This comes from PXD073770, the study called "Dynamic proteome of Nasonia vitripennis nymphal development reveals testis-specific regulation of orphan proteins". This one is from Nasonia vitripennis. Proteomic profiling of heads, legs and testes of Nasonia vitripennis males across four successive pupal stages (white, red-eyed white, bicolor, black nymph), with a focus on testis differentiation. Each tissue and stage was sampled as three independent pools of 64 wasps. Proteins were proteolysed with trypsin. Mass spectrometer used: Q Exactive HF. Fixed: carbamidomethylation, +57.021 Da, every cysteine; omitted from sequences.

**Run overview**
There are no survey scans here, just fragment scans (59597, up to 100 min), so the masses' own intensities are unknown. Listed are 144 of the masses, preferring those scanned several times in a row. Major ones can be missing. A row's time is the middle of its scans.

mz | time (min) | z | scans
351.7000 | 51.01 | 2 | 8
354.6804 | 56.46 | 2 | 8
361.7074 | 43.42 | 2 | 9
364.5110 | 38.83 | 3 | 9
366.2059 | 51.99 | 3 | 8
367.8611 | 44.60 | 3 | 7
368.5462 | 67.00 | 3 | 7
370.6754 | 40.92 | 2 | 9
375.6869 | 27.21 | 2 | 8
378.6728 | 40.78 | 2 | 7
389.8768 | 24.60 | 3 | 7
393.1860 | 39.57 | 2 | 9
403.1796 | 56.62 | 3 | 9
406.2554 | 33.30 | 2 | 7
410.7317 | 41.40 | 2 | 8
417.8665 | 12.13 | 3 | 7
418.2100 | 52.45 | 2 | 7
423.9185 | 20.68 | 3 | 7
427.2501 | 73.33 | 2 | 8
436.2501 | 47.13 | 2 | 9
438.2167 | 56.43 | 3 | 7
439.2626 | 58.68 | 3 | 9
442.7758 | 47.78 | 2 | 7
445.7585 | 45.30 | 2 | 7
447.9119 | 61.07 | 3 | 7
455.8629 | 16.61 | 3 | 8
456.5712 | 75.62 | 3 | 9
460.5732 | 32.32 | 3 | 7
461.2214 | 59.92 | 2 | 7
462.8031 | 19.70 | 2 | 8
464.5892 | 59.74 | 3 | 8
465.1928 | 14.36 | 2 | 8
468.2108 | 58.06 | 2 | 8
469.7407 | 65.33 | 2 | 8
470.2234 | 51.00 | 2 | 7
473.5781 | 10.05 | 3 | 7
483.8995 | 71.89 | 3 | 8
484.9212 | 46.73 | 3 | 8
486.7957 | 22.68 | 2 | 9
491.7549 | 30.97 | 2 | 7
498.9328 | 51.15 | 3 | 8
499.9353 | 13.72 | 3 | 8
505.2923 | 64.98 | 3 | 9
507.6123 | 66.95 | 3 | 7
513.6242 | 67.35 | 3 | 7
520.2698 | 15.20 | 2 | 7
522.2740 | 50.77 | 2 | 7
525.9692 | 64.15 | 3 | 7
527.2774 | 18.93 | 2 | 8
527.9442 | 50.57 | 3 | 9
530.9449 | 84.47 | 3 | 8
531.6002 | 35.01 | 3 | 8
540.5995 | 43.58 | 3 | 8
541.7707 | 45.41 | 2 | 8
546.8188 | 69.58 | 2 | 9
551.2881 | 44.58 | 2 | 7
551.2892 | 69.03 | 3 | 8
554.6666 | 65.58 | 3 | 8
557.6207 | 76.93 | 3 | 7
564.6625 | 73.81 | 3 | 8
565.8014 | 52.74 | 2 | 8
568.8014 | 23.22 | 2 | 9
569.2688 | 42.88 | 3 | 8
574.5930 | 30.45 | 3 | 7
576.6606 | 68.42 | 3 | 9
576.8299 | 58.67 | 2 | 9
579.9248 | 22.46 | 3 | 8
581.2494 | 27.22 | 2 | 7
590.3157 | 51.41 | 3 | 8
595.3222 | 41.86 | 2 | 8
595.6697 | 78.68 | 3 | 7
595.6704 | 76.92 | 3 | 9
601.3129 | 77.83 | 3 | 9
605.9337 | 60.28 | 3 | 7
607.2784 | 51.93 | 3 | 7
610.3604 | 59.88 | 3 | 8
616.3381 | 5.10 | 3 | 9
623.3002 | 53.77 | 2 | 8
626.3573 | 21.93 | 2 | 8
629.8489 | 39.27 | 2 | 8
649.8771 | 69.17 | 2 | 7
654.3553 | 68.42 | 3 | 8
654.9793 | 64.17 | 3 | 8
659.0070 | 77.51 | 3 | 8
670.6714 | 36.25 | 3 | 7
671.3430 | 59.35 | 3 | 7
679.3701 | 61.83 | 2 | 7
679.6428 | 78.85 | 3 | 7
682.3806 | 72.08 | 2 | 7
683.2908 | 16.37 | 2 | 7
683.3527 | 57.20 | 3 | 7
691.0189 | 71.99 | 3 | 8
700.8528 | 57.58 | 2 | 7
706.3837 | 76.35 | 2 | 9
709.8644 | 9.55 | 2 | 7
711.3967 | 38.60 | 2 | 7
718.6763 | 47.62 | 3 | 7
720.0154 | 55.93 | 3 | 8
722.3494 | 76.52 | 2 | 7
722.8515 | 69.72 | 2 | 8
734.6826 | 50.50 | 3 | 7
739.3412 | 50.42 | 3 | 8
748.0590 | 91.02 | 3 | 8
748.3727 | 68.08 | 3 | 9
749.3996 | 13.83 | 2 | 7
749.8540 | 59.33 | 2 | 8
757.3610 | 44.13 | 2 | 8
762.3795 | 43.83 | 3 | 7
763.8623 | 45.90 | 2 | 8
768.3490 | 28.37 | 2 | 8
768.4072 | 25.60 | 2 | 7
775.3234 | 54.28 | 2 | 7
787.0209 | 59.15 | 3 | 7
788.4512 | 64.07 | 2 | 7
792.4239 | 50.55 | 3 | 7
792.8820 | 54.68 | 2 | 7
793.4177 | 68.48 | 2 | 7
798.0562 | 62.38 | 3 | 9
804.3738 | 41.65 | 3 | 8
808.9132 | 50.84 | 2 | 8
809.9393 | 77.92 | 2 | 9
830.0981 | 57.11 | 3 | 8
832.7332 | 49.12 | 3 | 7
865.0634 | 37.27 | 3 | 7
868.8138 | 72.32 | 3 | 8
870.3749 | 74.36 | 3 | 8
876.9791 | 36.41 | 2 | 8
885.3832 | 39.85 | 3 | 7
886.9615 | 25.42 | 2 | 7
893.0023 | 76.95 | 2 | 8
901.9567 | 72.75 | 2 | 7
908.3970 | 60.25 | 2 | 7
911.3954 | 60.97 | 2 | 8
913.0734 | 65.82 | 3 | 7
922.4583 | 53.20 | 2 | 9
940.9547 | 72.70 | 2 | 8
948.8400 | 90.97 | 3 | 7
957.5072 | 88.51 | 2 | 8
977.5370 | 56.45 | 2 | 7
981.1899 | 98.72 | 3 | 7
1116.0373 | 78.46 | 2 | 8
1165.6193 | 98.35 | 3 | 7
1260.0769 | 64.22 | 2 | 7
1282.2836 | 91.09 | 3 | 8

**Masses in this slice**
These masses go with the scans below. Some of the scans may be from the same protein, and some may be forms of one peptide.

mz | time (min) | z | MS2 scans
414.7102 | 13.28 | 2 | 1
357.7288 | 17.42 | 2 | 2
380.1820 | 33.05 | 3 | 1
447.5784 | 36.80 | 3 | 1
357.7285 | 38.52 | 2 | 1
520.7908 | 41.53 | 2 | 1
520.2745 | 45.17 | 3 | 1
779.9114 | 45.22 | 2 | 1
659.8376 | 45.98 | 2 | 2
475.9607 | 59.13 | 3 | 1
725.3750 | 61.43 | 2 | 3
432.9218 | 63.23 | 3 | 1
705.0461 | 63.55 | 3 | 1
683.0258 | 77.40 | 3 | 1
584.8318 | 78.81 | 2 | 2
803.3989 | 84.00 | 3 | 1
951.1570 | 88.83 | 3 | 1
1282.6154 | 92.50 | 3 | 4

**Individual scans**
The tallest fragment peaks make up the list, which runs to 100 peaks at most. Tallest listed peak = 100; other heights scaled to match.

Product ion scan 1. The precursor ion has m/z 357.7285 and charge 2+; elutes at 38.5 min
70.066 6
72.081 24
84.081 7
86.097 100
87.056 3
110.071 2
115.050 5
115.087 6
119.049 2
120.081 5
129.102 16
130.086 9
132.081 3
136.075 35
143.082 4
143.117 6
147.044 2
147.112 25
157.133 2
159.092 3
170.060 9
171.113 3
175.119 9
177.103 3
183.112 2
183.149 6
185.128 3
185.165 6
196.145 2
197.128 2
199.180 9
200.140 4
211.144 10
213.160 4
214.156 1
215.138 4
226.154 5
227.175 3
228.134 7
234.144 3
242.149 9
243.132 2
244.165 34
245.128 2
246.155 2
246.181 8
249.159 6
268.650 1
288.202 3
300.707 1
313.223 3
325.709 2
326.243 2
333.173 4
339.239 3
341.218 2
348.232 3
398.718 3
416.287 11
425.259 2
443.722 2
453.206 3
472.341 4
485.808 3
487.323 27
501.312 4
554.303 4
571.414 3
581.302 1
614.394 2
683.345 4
Fragment annotation:
| m/z | ion |
|---|---|
| 72.081 | imm(V) |
| 84.081 | imm(K-17) |
| 86.097 | imm(L/I) |
| 87.056 | a2 |
| 115.050 | b2 |
| 129.102 | y1-18 |
| 130.086 | y1-17 |
| 143.117 | int. GI-28 |
| 147.112 | y1 |
| 157.133 | int. IA-28 |
| 171.113 | int. GI |
| 185.128 | int. IA |
| 185.165 | int. LV-28 |
| 200.140 | a3 |
| 213.160 | int. LV |
| 228.134 | b3 |
| 242.149 | int. GIA |
| 244.165 | y5^2+ |
| 246.181 | y2 |
| 300.707 | y6^2+ |
| 341.218 | int. AGLV |
| 416.287 | y4 |
| 487.323 | y5 |
Possible identities:
#1 GGIAGLVK - good

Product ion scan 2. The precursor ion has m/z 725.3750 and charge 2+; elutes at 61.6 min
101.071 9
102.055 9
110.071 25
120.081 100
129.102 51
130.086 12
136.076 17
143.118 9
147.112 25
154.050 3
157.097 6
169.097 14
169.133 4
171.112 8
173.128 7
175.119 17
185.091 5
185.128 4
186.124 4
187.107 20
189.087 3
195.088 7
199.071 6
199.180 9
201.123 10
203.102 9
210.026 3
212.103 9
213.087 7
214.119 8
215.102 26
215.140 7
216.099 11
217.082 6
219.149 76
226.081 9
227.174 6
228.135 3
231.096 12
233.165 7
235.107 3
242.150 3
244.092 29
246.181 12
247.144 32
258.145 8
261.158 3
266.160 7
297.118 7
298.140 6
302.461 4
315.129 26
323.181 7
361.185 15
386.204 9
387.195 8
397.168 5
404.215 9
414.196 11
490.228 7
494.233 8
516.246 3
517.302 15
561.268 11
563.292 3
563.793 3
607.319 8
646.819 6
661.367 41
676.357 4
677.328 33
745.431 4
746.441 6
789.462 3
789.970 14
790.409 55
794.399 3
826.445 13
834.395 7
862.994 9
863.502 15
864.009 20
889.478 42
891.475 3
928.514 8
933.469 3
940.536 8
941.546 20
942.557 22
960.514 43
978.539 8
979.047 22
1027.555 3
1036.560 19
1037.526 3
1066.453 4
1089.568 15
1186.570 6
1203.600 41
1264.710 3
Fragment annotation:
| m/z | ion |
|---|---|
| 101.071 | imm(Q) |
| 102.055 | imm(E) |
| 120.081 | imm(F) |
| 129.102 | y1-18 |
| 130.086 | y1-17 |
| 143.118 | int. AV-28 |
| 147.112 | y1 |
| 171.112 | int. AV |
| 186.124 | int. VN-28 |
| 214.119 | int. VN |
| 216.099 | int. NE-28 |
| 219.149 | a2 |
| 226.081 | int. NE-18 |
| 242.150 | int. LQ |
| 244.092 | int. NE |
| 247.144 | b2 |
| 258.145 | y2-18 |
| 297.118 | int. NEA-18 |
| 315.129 | int. NEA |
| 361.185 | b3 |
| 386.204 | y3-18 |
| 387.195 | y6-17^2+ |
| 404.215 | y3 |
| 414.196 | int. VNEA |
| 490.228 | b4 |
| 517.302 | y4 |
| 561.268 | b5 |
| 677.328 | y5 |
| 790.409 | y6 |
| 889.478 | y7 |
| 960.514 | y8 |
| 1089.568 | y9 |
| 1186.570 | y10-17 |
| 1203.600 | y10 |
Possible identities:
#1 FVNEAVLCLQEK - firm

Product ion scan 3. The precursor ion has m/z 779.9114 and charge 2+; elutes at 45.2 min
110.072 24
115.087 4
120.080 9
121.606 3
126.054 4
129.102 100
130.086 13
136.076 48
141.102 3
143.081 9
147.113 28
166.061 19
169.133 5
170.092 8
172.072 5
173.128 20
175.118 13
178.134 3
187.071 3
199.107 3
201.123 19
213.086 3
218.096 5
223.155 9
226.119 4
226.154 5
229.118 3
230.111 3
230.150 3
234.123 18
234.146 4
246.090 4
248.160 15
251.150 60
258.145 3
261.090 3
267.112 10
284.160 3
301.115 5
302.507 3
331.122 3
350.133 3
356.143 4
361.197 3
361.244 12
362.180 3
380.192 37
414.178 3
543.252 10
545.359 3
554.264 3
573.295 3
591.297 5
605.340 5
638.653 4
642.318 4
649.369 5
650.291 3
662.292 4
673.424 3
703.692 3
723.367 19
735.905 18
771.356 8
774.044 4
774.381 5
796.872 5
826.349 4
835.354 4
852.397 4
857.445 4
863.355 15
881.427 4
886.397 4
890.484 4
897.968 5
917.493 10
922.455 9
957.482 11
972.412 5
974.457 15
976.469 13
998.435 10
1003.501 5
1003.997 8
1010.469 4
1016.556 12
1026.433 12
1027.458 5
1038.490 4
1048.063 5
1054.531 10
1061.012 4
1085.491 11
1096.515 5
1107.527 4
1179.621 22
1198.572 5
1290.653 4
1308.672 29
Fragment annotation:
| m/z | ion |
|---|---|
| 110.072 | imm(H) |
| 129.102 | y1-18 |
| 130.086 | y1-17 |
| 136.076 | imm(Y) |
| 147.113 | y1 |
| 201.123 | int. VE-28 |
| 223.155 | a2 |
| 229.118 | int. VE |
| 230.150 | y2-18 |
| 248.160 | y2 |
| 251.150 | b2 |
| 361.244 | y3 |
| 362.180 | b3-18 |
| 380.192 | b3 |
| 543.252 | b4 |
| 545.359 | y5 |
| 642.318 | b5 |
| 673.424 | y6 |
| 723.367 | y12^2+ |
| 771.356 | b6 |
| 886.397 | b7 |
| 917.493 | y8 |
| 1016.556 | y9 |
| 1085.491 | b9 |
| 1179.621 | y10 |
| 1198.572 | b10 |
| 1290.653 | y11-18 |
| 1308.672 | y11 |
Possible identities:
#1 LHEYVEDQALLTK - firm

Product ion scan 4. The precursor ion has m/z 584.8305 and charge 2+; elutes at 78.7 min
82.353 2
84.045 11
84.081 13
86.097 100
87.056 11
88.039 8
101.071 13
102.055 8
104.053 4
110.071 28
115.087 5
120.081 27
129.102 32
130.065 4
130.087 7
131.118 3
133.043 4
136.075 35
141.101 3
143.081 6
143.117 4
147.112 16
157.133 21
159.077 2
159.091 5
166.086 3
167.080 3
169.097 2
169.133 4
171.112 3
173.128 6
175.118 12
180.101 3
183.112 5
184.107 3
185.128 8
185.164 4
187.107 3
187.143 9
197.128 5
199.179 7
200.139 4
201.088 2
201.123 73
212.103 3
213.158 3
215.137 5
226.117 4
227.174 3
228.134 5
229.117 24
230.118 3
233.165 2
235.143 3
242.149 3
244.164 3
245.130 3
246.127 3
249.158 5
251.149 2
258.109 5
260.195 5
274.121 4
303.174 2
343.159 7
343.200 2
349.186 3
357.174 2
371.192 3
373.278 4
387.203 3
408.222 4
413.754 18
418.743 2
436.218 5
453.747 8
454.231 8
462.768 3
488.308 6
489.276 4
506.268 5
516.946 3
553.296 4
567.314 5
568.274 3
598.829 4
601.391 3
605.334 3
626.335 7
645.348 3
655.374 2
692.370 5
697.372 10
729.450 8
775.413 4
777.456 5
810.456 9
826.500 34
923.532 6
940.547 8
Fragment annotation:
| m/z | ion |
|---|---|
| 84.081 | imm(K-17) |
| 86.097 | imm(L/I) |
| 87.056 | imm(N) |
| 88.039 | a1 |
| 129.102 | y1-18 |
| 130.087 | y1-17 |
| 147.112 | y1 |
| 201.123 | a2 |
| 226.117 | int. PGA |
| 229.117 | b2 |
| 242.149 | int. GAL |
| 260.195 | y2 |
| 343.159 | b3 |
| 357.174 | int. GALD |
| 373.278 | y3 |
| 413.754 | y8^2+ |
| 454.231 | int. PGALD |
| 488.308 | y4 |
| 567.314 | int. PGALDI |
| 568.274 | b6 |
| 601.391 | y5 |
| 729.450 | y7 |
| 826.500 | y8 |
| 923.532 | y9-17 |
| 940.547 | y9 |
Possible identities:
#1 DINPGALDILK - firm

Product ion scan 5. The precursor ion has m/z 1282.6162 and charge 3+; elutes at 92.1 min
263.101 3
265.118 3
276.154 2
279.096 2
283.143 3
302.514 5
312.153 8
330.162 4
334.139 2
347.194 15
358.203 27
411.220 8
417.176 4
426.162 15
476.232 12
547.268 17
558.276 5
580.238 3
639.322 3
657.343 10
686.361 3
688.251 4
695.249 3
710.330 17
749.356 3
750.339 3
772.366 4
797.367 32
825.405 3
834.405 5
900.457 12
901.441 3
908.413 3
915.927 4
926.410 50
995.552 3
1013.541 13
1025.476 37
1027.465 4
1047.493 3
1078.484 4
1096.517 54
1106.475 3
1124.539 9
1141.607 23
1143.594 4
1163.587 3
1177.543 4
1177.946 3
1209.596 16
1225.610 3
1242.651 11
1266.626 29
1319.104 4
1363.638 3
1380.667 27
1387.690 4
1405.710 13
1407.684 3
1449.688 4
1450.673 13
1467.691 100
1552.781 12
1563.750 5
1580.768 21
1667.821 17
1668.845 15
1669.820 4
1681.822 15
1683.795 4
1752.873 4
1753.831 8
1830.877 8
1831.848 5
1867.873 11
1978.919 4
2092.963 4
Fragment annotation: none made
Possible identities: no confident match
Part of the spectrum fits: IESVEVDKLQTYFDYFDATISNGLAVESYAEAEK (3+, m/z 1282.28): y2 276.154, y3 347.194, y4 476.232, y5 547.268, b5 558.276, b6 657.343, y6 710.330, y7 797.367, y8 926.410, y9 1025.476, y10 1096.517, b10 1141.607, y11 1209.596, b11 1242.651, y12 1266.626, y13 1380.667, y14 1467.691, b13 1552.781, b14 1667.821, y16 1681.822, y17 1752.873, b15 1830.877, b17 2092.963

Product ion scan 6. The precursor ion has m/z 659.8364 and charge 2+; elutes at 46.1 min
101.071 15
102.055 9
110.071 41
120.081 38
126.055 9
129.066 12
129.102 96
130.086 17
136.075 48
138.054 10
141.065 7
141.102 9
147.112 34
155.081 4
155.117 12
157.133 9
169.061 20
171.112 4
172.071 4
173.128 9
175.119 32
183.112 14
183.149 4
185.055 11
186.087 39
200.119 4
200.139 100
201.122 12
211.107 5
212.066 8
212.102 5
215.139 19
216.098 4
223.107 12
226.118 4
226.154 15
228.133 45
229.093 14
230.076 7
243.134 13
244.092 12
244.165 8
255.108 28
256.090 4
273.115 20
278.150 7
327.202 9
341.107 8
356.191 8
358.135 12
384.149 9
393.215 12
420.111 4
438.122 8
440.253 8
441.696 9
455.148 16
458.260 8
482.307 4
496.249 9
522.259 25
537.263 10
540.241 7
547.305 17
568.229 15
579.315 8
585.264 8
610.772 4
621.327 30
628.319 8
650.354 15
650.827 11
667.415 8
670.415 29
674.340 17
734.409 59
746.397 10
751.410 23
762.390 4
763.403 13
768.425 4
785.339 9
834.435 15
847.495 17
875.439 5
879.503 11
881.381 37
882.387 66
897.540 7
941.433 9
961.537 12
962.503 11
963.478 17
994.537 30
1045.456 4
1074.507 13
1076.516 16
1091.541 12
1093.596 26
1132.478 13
Fragment annotation:
| m/z | ion |
|---|---|
| 102.055 | imm(E) |
| 129.102 | y1-18 |
| 130.086 | y1-17 |
| 147.112 | y1 |
| 212.066 | b3-17 |
| 229.093 | b3 |
| 341.107 | b4-17 |
| 358.135 | b4 |
| 393.215 | y3 |
| 455.148 | b5-17 |
| 458.260 | y4-64 |
| 522.259 | y4 |
| 585.264 | b6 |
| 621.327 | y5 |
| 650.827 | prec-18^2+ |
| 670.415 | y6-64 |
| 734.409 | y6 |
| 847.495 | y7 |
| 897.540 | y8-64 |
| 961.537 | y8 |
Possible identities:
#1 GGNENILVEM(ox)VK - firm
Probably co-isolated: NIQEAGTDVIMK (2+, m/z 659.84): b2 228.133, b3 356.191, y7 763.403, y8 834.435, y9 963.478, y10 1091.541

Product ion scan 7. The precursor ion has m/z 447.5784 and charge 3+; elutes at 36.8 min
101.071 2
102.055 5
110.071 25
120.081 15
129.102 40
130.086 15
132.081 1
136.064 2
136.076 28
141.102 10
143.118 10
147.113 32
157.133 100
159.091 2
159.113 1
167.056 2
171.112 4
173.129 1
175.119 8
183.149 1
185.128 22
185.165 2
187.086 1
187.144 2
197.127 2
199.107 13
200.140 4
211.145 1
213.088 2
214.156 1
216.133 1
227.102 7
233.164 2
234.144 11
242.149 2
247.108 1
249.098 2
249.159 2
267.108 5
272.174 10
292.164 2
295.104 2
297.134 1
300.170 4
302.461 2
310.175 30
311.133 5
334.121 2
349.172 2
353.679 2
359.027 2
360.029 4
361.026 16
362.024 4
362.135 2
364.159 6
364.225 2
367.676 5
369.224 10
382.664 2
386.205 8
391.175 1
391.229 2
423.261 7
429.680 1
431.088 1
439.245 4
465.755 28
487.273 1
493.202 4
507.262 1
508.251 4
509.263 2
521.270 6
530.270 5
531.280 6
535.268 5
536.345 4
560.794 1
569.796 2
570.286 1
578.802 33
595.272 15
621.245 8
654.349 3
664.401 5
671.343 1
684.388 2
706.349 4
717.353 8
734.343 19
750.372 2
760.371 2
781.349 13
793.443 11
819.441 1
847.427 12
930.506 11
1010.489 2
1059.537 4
Fragment annotation:
| m/z | ion |
|---|---|
| 101.071 | imm(Q) |
| 102.055 | imm(E) |
| 110.071 | imm(H) |
| 129.102 | y1-18 |
| 130.086 | y1-17 |
| 136.076 | imm(Y) |
| 147.113 | y1 |
| 157.133 | a2 |
| 183.149 | int. LP-28 |
| 185.128 | b2 |
| 199.107 | int. PE-28 |
| 211.145 | int. LP |
| 214.156 | int. QL-28 |
| 227.102 | int. PE |
| 242.149 | int. QL |
| 249.098 | int. EH-18 |
| 267.108 | int. EH |
| 292.164 | y2-18 |
| 310.175 | y2 |
| 364.159 | int. PEH |
| 386.205 | y9^3+ |
| 423.261 | y3 |
| 465.755 | y7^2+ |
| 493.202 | int. PEHE |
| 508.251 | int. HEQL |
| 521.270 | y8-18^2+ |
| 536.345 | y4 |
| 569.796 | y9-18^2+ |
| 570.286 | y9-17^2+ |
| 578.802 | y9^2+ |
| 664.401 | y5 |
| 734.343 | int. PEHEQL |
| 793.443 | y6 |
| 930.506 | y7 |
| 1059.537 | y8 |
Possible identities:
#1 ALPEHEQLIYK - firm

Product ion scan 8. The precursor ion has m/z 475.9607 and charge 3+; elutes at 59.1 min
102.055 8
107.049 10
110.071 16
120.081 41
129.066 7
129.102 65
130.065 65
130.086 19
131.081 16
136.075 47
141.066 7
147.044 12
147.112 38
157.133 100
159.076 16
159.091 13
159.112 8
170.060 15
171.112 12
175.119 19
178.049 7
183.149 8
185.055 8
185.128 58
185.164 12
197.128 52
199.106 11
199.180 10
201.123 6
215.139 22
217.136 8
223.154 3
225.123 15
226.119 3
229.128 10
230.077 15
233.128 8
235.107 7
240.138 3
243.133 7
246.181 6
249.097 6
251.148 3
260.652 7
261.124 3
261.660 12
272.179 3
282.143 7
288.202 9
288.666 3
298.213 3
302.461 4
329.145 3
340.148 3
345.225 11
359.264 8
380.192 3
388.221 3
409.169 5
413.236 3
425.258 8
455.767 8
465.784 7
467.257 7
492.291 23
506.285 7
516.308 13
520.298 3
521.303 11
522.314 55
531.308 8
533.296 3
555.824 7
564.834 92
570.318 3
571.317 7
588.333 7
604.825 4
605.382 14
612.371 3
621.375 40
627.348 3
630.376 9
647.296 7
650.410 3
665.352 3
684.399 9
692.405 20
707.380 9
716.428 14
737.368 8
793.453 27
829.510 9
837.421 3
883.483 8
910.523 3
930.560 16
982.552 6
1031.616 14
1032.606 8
Fragment annotation:
| m/z | ion |
|---|---|
| 129.102 | y1-18 |
| 130.086 | y1-17 |
| 147.112 | y1 |
| 157.133 | a2 |
| 185.128 | b2 |
| 246.181 | y2 |
| 298.213 | b3 |
| 359.264 | y3 |
| 413.236 | int. LPTT |
| 465.784 | y8^2+ |
| 516.308 | y9^2+ |
| 555.824 | y10-18^2+ |
| 564.834 | y10^2+ |
| 570.318 | y5-18 |
| 588.333 | y5 |
| 612.371 | y11-18^2+ |
| 621.375 | y11^2+ |
| 716.428 | y6 |
| 829.510 | y7 |
| 930.560 | y8 |
| 1031.616 | y9 |
Possible identities:
#1 ALLPTTLKNDLVK - firm

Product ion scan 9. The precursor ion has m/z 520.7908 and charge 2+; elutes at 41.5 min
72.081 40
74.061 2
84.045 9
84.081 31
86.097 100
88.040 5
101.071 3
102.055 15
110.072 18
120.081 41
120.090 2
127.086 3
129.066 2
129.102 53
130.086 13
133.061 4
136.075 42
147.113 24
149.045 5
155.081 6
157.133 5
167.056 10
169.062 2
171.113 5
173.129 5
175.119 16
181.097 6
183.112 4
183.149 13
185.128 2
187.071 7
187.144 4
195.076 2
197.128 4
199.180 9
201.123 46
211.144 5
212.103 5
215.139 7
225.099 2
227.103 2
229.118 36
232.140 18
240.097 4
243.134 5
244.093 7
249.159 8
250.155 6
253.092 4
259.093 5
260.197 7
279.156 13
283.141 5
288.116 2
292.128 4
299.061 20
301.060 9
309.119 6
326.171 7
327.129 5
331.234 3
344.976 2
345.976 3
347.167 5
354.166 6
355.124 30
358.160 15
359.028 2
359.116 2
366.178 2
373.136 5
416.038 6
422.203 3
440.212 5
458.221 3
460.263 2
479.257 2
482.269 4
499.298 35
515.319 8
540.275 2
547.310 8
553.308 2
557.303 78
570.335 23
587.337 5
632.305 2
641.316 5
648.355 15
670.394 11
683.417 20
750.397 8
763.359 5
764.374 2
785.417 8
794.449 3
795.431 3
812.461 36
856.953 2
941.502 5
Fragment annotation:
| m/z | ion |
|---|---|
| 72.081 | imm(V) |
| 84.045 | imm(E-18) |
| 86.097 | imm(L/I) |
| 102.055 | imm(E) |
| 175.119 | y1 |
| 201.123 | a2 |
| 229.118 | b2 |
| 250.155 | y4^2+ |
| 283.141 | int. APN |
| 358.160 | b3 |
| 482.269 | y4-17 |
| 499.298 | y4 |
| 553.308 | y5-17 |
| 570.335 | y5 |
| 683.417 | y6 |
| 794.449 | y7-18 |
| 795.431 | y7-17 |
| 812.461 | y7 |
| 941.502 | y8 |
Possible identities:
#1 VEELAPNLR - firm
Probably co-isolated: LYKDNEFTSEALK (3+, m/z 519.93): y1 147.113, y2 260.197, y3 331.234, y5 547.310, y6 648.355, b6 763.359

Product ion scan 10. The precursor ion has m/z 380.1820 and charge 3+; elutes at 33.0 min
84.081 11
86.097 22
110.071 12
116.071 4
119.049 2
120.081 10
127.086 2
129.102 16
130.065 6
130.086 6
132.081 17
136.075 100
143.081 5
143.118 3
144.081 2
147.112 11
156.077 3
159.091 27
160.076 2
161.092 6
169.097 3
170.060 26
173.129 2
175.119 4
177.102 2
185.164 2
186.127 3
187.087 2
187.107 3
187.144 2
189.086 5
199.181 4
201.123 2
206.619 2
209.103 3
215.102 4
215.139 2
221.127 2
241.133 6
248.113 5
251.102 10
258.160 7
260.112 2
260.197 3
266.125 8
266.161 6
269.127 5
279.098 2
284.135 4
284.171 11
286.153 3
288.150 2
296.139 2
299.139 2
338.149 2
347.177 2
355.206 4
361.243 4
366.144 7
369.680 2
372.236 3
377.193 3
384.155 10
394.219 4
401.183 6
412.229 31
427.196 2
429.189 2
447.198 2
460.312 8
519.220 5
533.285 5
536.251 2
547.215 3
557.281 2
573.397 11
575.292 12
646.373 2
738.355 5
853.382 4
Fragment annotation:
| m/z | ion |
|---|---|
| 84.081 | imm(K-17) |
| 110.071 | imm(H) |
| 129.102 | y1-18 |
| 130.086 | y1-17 |
| 136.075 | imm(Y) |
| 147.112 | y1 |
| 159.091 | imm(W) |
| 187.107 | int. VD-28 |
| 206.619 | y4^2+ |
| 209.103 | int. AH |
| 215.102 | int. VD |
| 251.102 | int. DY-28 |
| 258.160 | a2 |
| 266.125 | int. GAH |
| 266.161 | y2-18 |
| 279.098 | int. DY |
| 284.171 | y2 |
| 286.153 | b2 |
| 288.150 | y5^2+ |
| 355.206 | y3 |
| 369.680 | y6^2+ |
| 384.155 | int. YYG |
| 394.219 | y4-18 |
| 401.183 | b3 |
| 412.229 | y4 |
| 427.196 | y7^2+ |
| 429.189 | int. YGAH |
| 575.292 | y5 |
| 738.355 | y6 |
| 853.382 | y7 |
Possible identities:
#1 WVDYYGAHK - firm

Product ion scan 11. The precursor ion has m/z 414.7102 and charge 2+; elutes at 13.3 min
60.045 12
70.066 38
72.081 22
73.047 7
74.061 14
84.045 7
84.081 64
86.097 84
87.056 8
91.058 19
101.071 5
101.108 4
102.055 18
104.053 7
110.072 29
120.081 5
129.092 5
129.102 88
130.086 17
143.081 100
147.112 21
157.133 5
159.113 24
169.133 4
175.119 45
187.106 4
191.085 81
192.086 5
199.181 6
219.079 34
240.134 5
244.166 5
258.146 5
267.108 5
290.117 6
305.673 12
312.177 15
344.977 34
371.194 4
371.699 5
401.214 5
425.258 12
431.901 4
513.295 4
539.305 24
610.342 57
Fragment annotation:
| m/z | ion |
|---|---|
| 60.045 | a1 |
| 86.097 | imm(L/I) |
| 87.056 | imm(N) |
| 104.053 | imm(M) |
| 110.072 | imm(H) |
| 175.119 | y1 |
| 191.085 | a2 |
| 219.079 | b2 |
| 290.117 | b3 |
| 305.673 | y5^2+ |
| 312.177 | y2 |
| 371.194 | y6^2+ |
| 425.258 | y3 |
| 539.305 | y4 |
| 610.342 | y5 |
Possible identities:
#1 SMANLHR - firm

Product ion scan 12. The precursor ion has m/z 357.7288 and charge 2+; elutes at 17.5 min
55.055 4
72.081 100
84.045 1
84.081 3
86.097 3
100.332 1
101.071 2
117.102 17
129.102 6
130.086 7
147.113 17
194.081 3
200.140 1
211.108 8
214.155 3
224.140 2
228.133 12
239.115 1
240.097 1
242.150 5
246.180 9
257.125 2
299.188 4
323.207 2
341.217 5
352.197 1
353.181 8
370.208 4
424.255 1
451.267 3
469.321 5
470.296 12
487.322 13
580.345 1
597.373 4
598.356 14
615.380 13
The same precursor as scan 1, but 21 min earlier. Shared peaks include that scan's b3, y1, y2 and y5.
Fragment annotation:
| m/z | ion |
|---|---|
| 72.081 | imm(V) |
| 84.081 | imm(K-17) |
| 86.097 | imm(L/I) |
| 129.102 | y1-18 |
| 130.086 | y1-17 |
| 147.113 | y1 |
| 200.140 | a3 |
| 228.133 | b3 |
| 242.150 | int. GIA |
| 246.180 | y2 |
| 341.217 | int. AGLV |
| 451.267 | b6-18 |
| 470.296 | y5-17 |
| 487.322 | y5 |
Possible identities:
#1 GGIAGLVK - good

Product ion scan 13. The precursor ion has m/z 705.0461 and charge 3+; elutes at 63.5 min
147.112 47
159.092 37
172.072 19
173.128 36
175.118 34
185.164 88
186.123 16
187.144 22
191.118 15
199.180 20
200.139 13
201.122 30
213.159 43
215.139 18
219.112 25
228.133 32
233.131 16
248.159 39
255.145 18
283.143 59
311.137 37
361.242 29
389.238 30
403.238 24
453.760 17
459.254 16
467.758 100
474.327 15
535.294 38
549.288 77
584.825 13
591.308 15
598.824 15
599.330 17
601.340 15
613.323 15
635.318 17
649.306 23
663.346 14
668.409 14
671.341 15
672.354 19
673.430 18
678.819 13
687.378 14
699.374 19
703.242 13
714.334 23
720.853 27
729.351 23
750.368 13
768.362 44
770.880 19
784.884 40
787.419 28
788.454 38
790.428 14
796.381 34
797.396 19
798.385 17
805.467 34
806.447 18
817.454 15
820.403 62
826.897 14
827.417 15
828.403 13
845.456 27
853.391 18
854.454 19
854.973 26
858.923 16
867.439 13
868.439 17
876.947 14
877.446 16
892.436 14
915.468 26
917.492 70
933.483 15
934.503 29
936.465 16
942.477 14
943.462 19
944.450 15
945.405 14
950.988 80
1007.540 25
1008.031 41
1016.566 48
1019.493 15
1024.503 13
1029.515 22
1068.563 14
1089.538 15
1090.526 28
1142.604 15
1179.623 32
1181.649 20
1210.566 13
Against scan 3, this peptide measures about 554.31 Da heavier. Shared peaks include scan 3's y1, y2, y3, y6, y8, y9 and y10. Moved by the same mass: scan 3's b2 to 805.467 (b7 here), b3 to 934.503 (b8 here).
Fragment annotation:
| m/z | ion |
|---|---|
| 147.112 | y1 |
| 185.164 | a2 |
| 187.144 | int. LT-28 |
| 213.159 | b2 |
| 215.139 | int. LT |
| 248.159 | y2 |
| 361.242 | y3 |
| 403.238 | b7^2+ |
| 459.254 | y8^2+ |
| 467.758 | b8^2+ |
| 474.327 | y4 |
| 549.288 | b9^2+ |
| 598.824 | b10^2+ |
| 599.330 | b10^2+ isotope |
| 663.346 | b11^2+ |
| 668.409 | b6 |
| 673.430 | y6 |
| 699.374 | prec-17^3+ |
| 720.853 | b12^2+ |
| 784.884 | b13^2+ |
| 788.454 | y7 |
| 805.467 | b7 |
| 820.403 | b14^2+ |
| 868.439 | b15-17^2+ |
| 876.947 | b15^2+ |
| 877.446 | b15^2+ isotope |
| 915.468 | y15^2+ |
| 917.492 | y8 |
| 933.483 | b16^2+ |
| 934.503 | b8 |
| 942.477 | y16-17^2+ |
| 950.988 | y16^2+ |
| 1007.540 | y17^2+ |
| 1016.566 | y9 |
| 1179.623 | y10 |
Possible identities:
#1 VLADRLHEYVEDQALLTK - firm

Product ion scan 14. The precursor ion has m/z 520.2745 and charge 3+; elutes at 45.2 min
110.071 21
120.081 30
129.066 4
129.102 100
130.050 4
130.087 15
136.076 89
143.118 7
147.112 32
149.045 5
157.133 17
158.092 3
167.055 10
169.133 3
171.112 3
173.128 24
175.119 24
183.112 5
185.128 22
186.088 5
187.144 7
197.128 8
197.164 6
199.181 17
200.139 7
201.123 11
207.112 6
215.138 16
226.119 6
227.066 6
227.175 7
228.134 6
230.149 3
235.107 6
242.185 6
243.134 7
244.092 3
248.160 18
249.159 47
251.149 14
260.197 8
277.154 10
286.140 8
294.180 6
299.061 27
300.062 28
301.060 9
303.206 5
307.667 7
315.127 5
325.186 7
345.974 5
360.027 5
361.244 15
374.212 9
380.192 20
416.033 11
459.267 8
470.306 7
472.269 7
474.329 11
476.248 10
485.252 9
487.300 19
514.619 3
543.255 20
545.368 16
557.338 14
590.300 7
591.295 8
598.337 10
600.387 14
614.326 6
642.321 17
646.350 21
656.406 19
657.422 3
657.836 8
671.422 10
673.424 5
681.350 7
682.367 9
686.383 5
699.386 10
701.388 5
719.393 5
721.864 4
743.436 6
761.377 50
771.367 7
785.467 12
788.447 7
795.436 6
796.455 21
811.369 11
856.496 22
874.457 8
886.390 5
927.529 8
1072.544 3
Same neutral mass as scan 3, at another charge and at about the same time. Shared peaks include that scan's b5, b6, b7, y1, y2, y3, y5 and y6.
Fragment annotation:
| m/z | ion |
|---|---|
| 110.071 | imm(H) |
| 129.102 | y1-18 |
| 130.087 | y1-17 |
| 136.076 | imm(Y) |
| 147.112 | y1 |
| 230.149 | y2-18 |
| 248.160 | y2 |
| 251.149 | b2 |
| 315.127 | int. DQA |
| 361.244 | y3 |
| 380.192 | b3 |
| 474.329 | y4 |
| 543.255 | b4 |
| 545.368 | y5 |
| 614.326 | a5 |
| 642.321 | b5 |
| 656.406 | y6-17 |
| 673.424 | y6 |
| 771.367 | b6 |
| 788.447 | y7 |
| 886.390 | b7 |
Possible identities:
#1 LHEYVEDQALLTK - firm
Probably co-isolated: YLDGLTAER (2+, m/z 519.27): y1 175.119, b2 277.154, y4 476.248, y6 646.350, y7 761.377, y8 874.457

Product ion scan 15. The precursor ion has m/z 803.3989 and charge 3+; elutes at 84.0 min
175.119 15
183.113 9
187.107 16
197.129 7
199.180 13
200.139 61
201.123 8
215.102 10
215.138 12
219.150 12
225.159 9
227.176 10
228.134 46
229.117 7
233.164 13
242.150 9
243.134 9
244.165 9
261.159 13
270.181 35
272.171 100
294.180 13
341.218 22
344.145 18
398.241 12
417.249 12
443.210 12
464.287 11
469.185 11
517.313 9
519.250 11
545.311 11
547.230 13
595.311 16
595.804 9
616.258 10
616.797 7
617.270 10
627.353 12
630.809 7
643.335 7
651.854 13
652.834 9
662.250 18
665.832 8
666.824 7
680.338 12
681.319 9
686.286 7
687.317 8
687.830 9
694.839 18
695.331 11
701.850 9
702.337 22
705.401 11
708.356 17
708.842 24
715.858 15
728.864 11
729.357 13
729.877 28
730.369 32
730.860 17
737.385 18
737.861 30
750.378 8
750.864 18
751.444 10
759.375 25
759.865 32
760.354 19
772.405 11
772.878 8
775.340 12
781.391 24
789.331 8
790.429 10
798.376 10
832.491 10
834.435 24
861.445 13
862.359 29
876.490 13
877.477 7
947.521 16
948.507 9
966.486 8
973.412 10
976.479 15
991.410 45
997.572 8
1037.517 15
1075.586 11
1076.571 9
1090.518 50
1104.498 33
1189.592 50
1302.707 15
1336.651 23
Fragment annotation:
| m/z | ion |
|---|---|
| 175.119 | y1 |
| 183.113 | b2-17 |
| 200.139 | b2 |
| 272.171 | y2 |
| 341.218 | int. NLI |
| 547.230 | y4 |
| 595.311 | b11^2+ |
| 643.335 | b12-17^2+ |
| 651.854 | b12^2+ |
| 662.250 | y5 |
| 705.401 | b7 |
| 775.340 | y6 |
| 834.435 | b8 |
| 862.359 | y7 |
| 947.521 | b9 |
| 973.412 | y8-18 |
| 991.410 | y8 |
| 1075.586 | b10 |
| 1104.498 | y9 |
| 1302.707 | b12 |
Possible identities:
#1 KAGTYALELQNLIESIDCDPR at M+2 - fair
#2 KAGTYALELQN(deam)LIESIDCDPR at M+1 - speculative
The 1 Da shift has two readings: isotope or deamidation.

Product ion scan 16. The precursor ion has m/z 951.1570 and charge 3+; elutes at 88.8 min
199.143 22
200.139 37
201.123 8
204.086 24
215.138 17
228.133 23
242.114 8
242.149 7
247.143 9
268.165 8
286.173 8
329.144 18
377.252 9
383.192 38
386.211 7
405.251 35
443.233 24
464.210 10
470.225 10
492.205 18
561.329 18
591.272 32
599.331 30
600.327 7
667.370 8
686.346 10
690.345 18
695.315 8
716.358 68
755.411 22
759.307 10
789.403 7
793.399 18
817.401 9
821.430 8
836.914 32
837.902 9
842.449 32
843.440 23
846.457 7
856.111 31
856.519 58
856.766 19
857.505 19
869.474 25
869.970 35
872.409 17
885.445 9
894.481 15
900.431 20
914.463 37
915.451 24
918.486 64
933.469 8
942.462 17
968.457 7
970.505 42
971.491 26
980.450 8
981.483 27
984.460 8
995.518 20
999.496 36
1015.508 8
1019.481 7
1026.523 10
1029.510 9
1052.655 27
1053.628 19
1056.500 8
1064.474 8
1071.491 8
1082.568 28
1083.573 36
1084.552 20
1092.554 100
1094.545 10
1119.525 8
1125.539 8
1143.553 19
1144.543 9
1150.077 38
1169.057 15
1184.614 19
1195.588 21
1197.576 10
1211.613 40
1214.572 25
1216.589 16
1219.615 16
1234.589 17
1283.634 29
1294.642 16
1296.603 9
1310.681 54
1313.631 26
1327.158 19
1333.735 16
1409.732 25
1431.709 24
Fragment annotation:
| m/z | ion |
|---|---|
| 199.143 | b2 |
| 242.114 | int. SPG |
| 268.165 | b3-18 |
| 286.173 | b3 |
| 383.192 | int. PGID |
| 386.211 | y4 |
| 443.233 | y5 |
| 599.331 | y7 |
| 755.411 | y9 |
| 842.449 | y10 |
| 894.481 | b9-18 |
| 970.505 | y11 |
| 1083.573 | y12 |
| 1092.554 | y22^2+ |
| 1150.077 | y23^2+ |
| 1184.614 | y13 |
| 1283.634 | y26^2+ |
| 1327.158 | y27^2+ |
Possible identities:
#1 VVSPGIDPFFTDLSGLTLQSGVGVGPGGR and a sodium ion in place of a proton (+21.982 Da), position not fixed by the fragments - tentative

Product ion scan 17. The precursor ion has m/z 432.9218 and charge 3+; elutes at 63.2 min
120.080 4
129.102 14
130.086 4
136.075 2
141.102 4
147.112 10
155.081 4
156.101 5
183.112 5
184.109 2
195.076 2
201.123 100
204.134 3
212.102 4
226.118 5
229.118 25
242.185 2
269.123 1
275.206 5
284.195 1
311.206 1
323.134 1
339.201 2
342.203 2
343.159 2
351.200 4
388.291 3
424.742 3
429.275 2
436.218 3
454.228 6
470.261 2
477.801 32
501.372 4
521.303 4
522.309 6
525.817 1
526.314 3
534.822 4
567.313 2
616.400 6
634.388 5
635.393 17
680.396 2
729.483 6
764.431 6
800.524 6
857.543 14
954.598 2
Compared with scan 4, this peptide measures about 128.10 Da heavier. Shared peaks include that scan's b2, b3 and y1. Shifted by that mass: that scan's y2 to 388.291 (y3 here), y3 to 501.372 (y4 here), y4 to 616.400 (y5 here), y5 to 729.483 (y6 here), y7 to 857.543 (y8 here).
Fragment annotation:
| m/z | ion |
|---|---|
| 129.102 | y1-18 |
| 130.086 | y1-17 |
| 147.112 | y1 |
| 155.081 | int. PG |
| 184.109 | int. NP-28 |
| 201.123 | a2 |
| 212.102 | int. NP |
| 226.118 | int. PGA |
| 229.118 | b2 |
| 242.185 | int. LK |
| 269.123 | int. NPG |
| 275.206 | y2 |
| 339.201 | int. PGAL |
| 343.159 | b3 |
| 388.291 | y3 |
| 429.275 | y8^2+ |
| 454.228 | int. PGALD |
| 477.801 | y9^2+ |
| 501.372 | y4 |
| 525.817 | y10-18^2+ |
| 526.314 | y10-17^2+ |
| 534.822 | y10^2+ |
| 567.313 | b11-17^2+ |
| 616.400 | y5 |
| 729.483 | y6 |
| 800.524 | y7 |
| 857.543 | y8 |
| 954.598 | y9 |
Possible identities:
#1 DINPGALDILKK - firm
Probably co-isolated: VEIGLFGK (2+, m/z 431.76): y2 204.134, b3 342.203, y3 351.200, y5 521.303, y6 634.388

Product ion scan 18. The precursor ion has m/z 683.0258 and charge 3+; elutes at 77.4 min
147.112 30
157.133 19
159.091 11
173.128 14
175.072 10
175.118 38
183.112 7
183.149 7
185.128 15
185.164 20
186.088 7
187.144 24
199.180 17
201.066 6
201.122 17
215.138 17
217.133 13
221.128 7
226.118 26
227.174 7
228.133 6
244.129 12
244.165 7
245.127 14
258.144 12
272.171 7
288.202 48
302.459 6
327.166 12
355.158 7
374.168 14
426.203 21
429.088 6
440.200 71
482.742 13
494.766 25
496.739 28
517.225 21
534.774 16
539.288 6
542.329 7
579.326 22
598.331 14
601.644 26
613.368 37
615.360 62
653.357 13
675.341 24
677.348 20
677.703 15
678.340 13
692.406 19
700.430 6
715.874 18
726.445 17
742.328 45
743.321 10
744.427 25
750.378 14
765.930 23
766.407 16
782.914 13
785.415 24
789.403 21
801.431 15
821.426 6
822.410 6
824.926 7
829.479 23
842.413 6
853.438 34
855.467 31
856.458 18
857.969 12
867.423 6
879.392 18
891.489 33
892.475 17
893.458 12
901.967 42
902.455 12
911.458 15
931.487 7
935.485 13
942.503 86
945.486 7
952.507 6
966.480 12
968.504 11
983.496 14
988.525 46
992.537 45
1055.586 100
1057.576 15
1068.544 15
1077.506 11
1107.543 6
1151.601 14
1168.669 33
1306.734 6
Fragment annotation:
| m/z | ion |
|---|---|
| 175.072 | a2 |
| 175.118 | y1 |
| 288.202 | y2 |
| 440.200 | b8^2+ |
| 496.739 | b9^2+ |
| 517.225 | b5 |
| 579.326 | y4 |
| 653.357 | y10^2+ |
| 677.348 | prec-17^3+ |
| 678.340 | b12^2+ |
| 692.406 | y5 |
| 742.328 | b7 |
| 765.930 | y12^2+ |
| 801.431 | y13^2+ |
| 855.467 | y6 |
| 879.392 | b8 |
| 942.503 | y7 |
| 1055.586 | y8 |
| 1168.669 | y9 |
Possible identities:
#1 DSDKAPQHLLSYLQYIR - firm

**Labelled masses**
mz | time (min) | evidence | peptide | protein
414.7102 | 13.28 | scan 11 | SMANLHR | Signal recognition particle subunit SRP68 (A0A7M7GC05)
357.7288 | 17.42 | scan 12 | GGIAGLVK | Signal recognition particle subunit SRP68 (A0A7M7GC05)
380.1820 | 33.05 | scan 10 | WVDYYGAHK | Trifunctional enzyme subunit alpha, mitochondrial (A0A7M7GF85)
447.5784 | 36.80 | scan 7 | ALPEHEQLIYK | Signal recognition particle subunit SRP68 (A0A7M7GC05)
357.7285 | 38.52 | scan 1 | GGIAGLVK | Signal recognition particle subunit SRP68 (A0A7M7GC05)
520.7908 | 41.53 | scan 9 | VEELAPNLR | Signal recognition particle subunit SRP68 (A0A7M7GC05)
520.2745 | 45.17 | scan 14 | LHEYVEDQALLTK | Signal recognition particle subunit SRP68 (A0A7M7GC05)
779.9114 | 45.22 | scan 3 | LHEYVEDQALLTK | Signal recognition particle subunit SRP68 (A0A7M7GC05)
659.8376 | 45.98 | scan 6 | GGNENILVEM(ox)VK | Trifunctional enzyme subunit alpha, mitochondrial (A0A7M7GF85)
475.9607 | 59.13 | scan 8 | ALLPTTLKNDLVK | Signal recognition particle subunit SRP68 (A0A7M7GC05)
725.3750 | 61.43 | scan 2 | FVNEAVLCLQEK | Trifunctional enzyme subunit alpha, mitochondrial (A0A7M7GF85)
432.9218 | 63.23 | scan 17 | DINPGALDILKK | Trifunctional enzyme subunit alpha, mitochondrial (A0A7M7GF85)
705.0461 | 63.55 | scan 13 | VLADRLHEYVEDQALLTK | Signal recognition particle subunit SRP68 (A0A7M7GC05)
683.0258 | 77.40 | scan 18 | DSDKAPQHLLSYLQYIR | Signal recognition particle subunit SRP68 (A0A7M7GC05)
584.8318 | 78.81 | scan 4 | DINPGALDILK | Trifunctional enzyme subunit alpha, mitochondrial (A0A7M7GF85)
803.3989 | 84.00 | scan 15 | KAGTYALELQNLIESIDCDPR at M+2 (uncertain) | Signal recognition particle subunit SRP68 (A0A7M7GC05)
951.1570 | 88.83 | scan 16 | VVSPGIDPFFTDLSGLTLQSGVGVGPGGR + a sodium ion in place of a proton (+21.982 Da) (site open) (only a guess) | Mothers against decapentaplegic homolog (A0A7M7M7B7), if the peptide is right
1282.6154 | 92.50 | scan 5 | unlabelled | -

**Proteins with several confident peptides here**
- Scans 1, 3, 7, 8, 9, 11, 12, 13, 14, 15 and 18: 9 peptides of Signal recognition particle subunit SRP68 (100123460, A0A7M7GC05). These scans cover residues 125-145, 188-198, 201-209, 323-339, 410-416, 439-451, 488-505 and 552-559 of its 567 residues.
- Scans 2, 4, 6, 10 and 17: 5 peptides of Trifunctional enzyme subunit alpha, mitochondrial (A0A7M7GF85). These scans cover residues 615-626, 649-660, 682-693 and 721-729 of its 765 residues.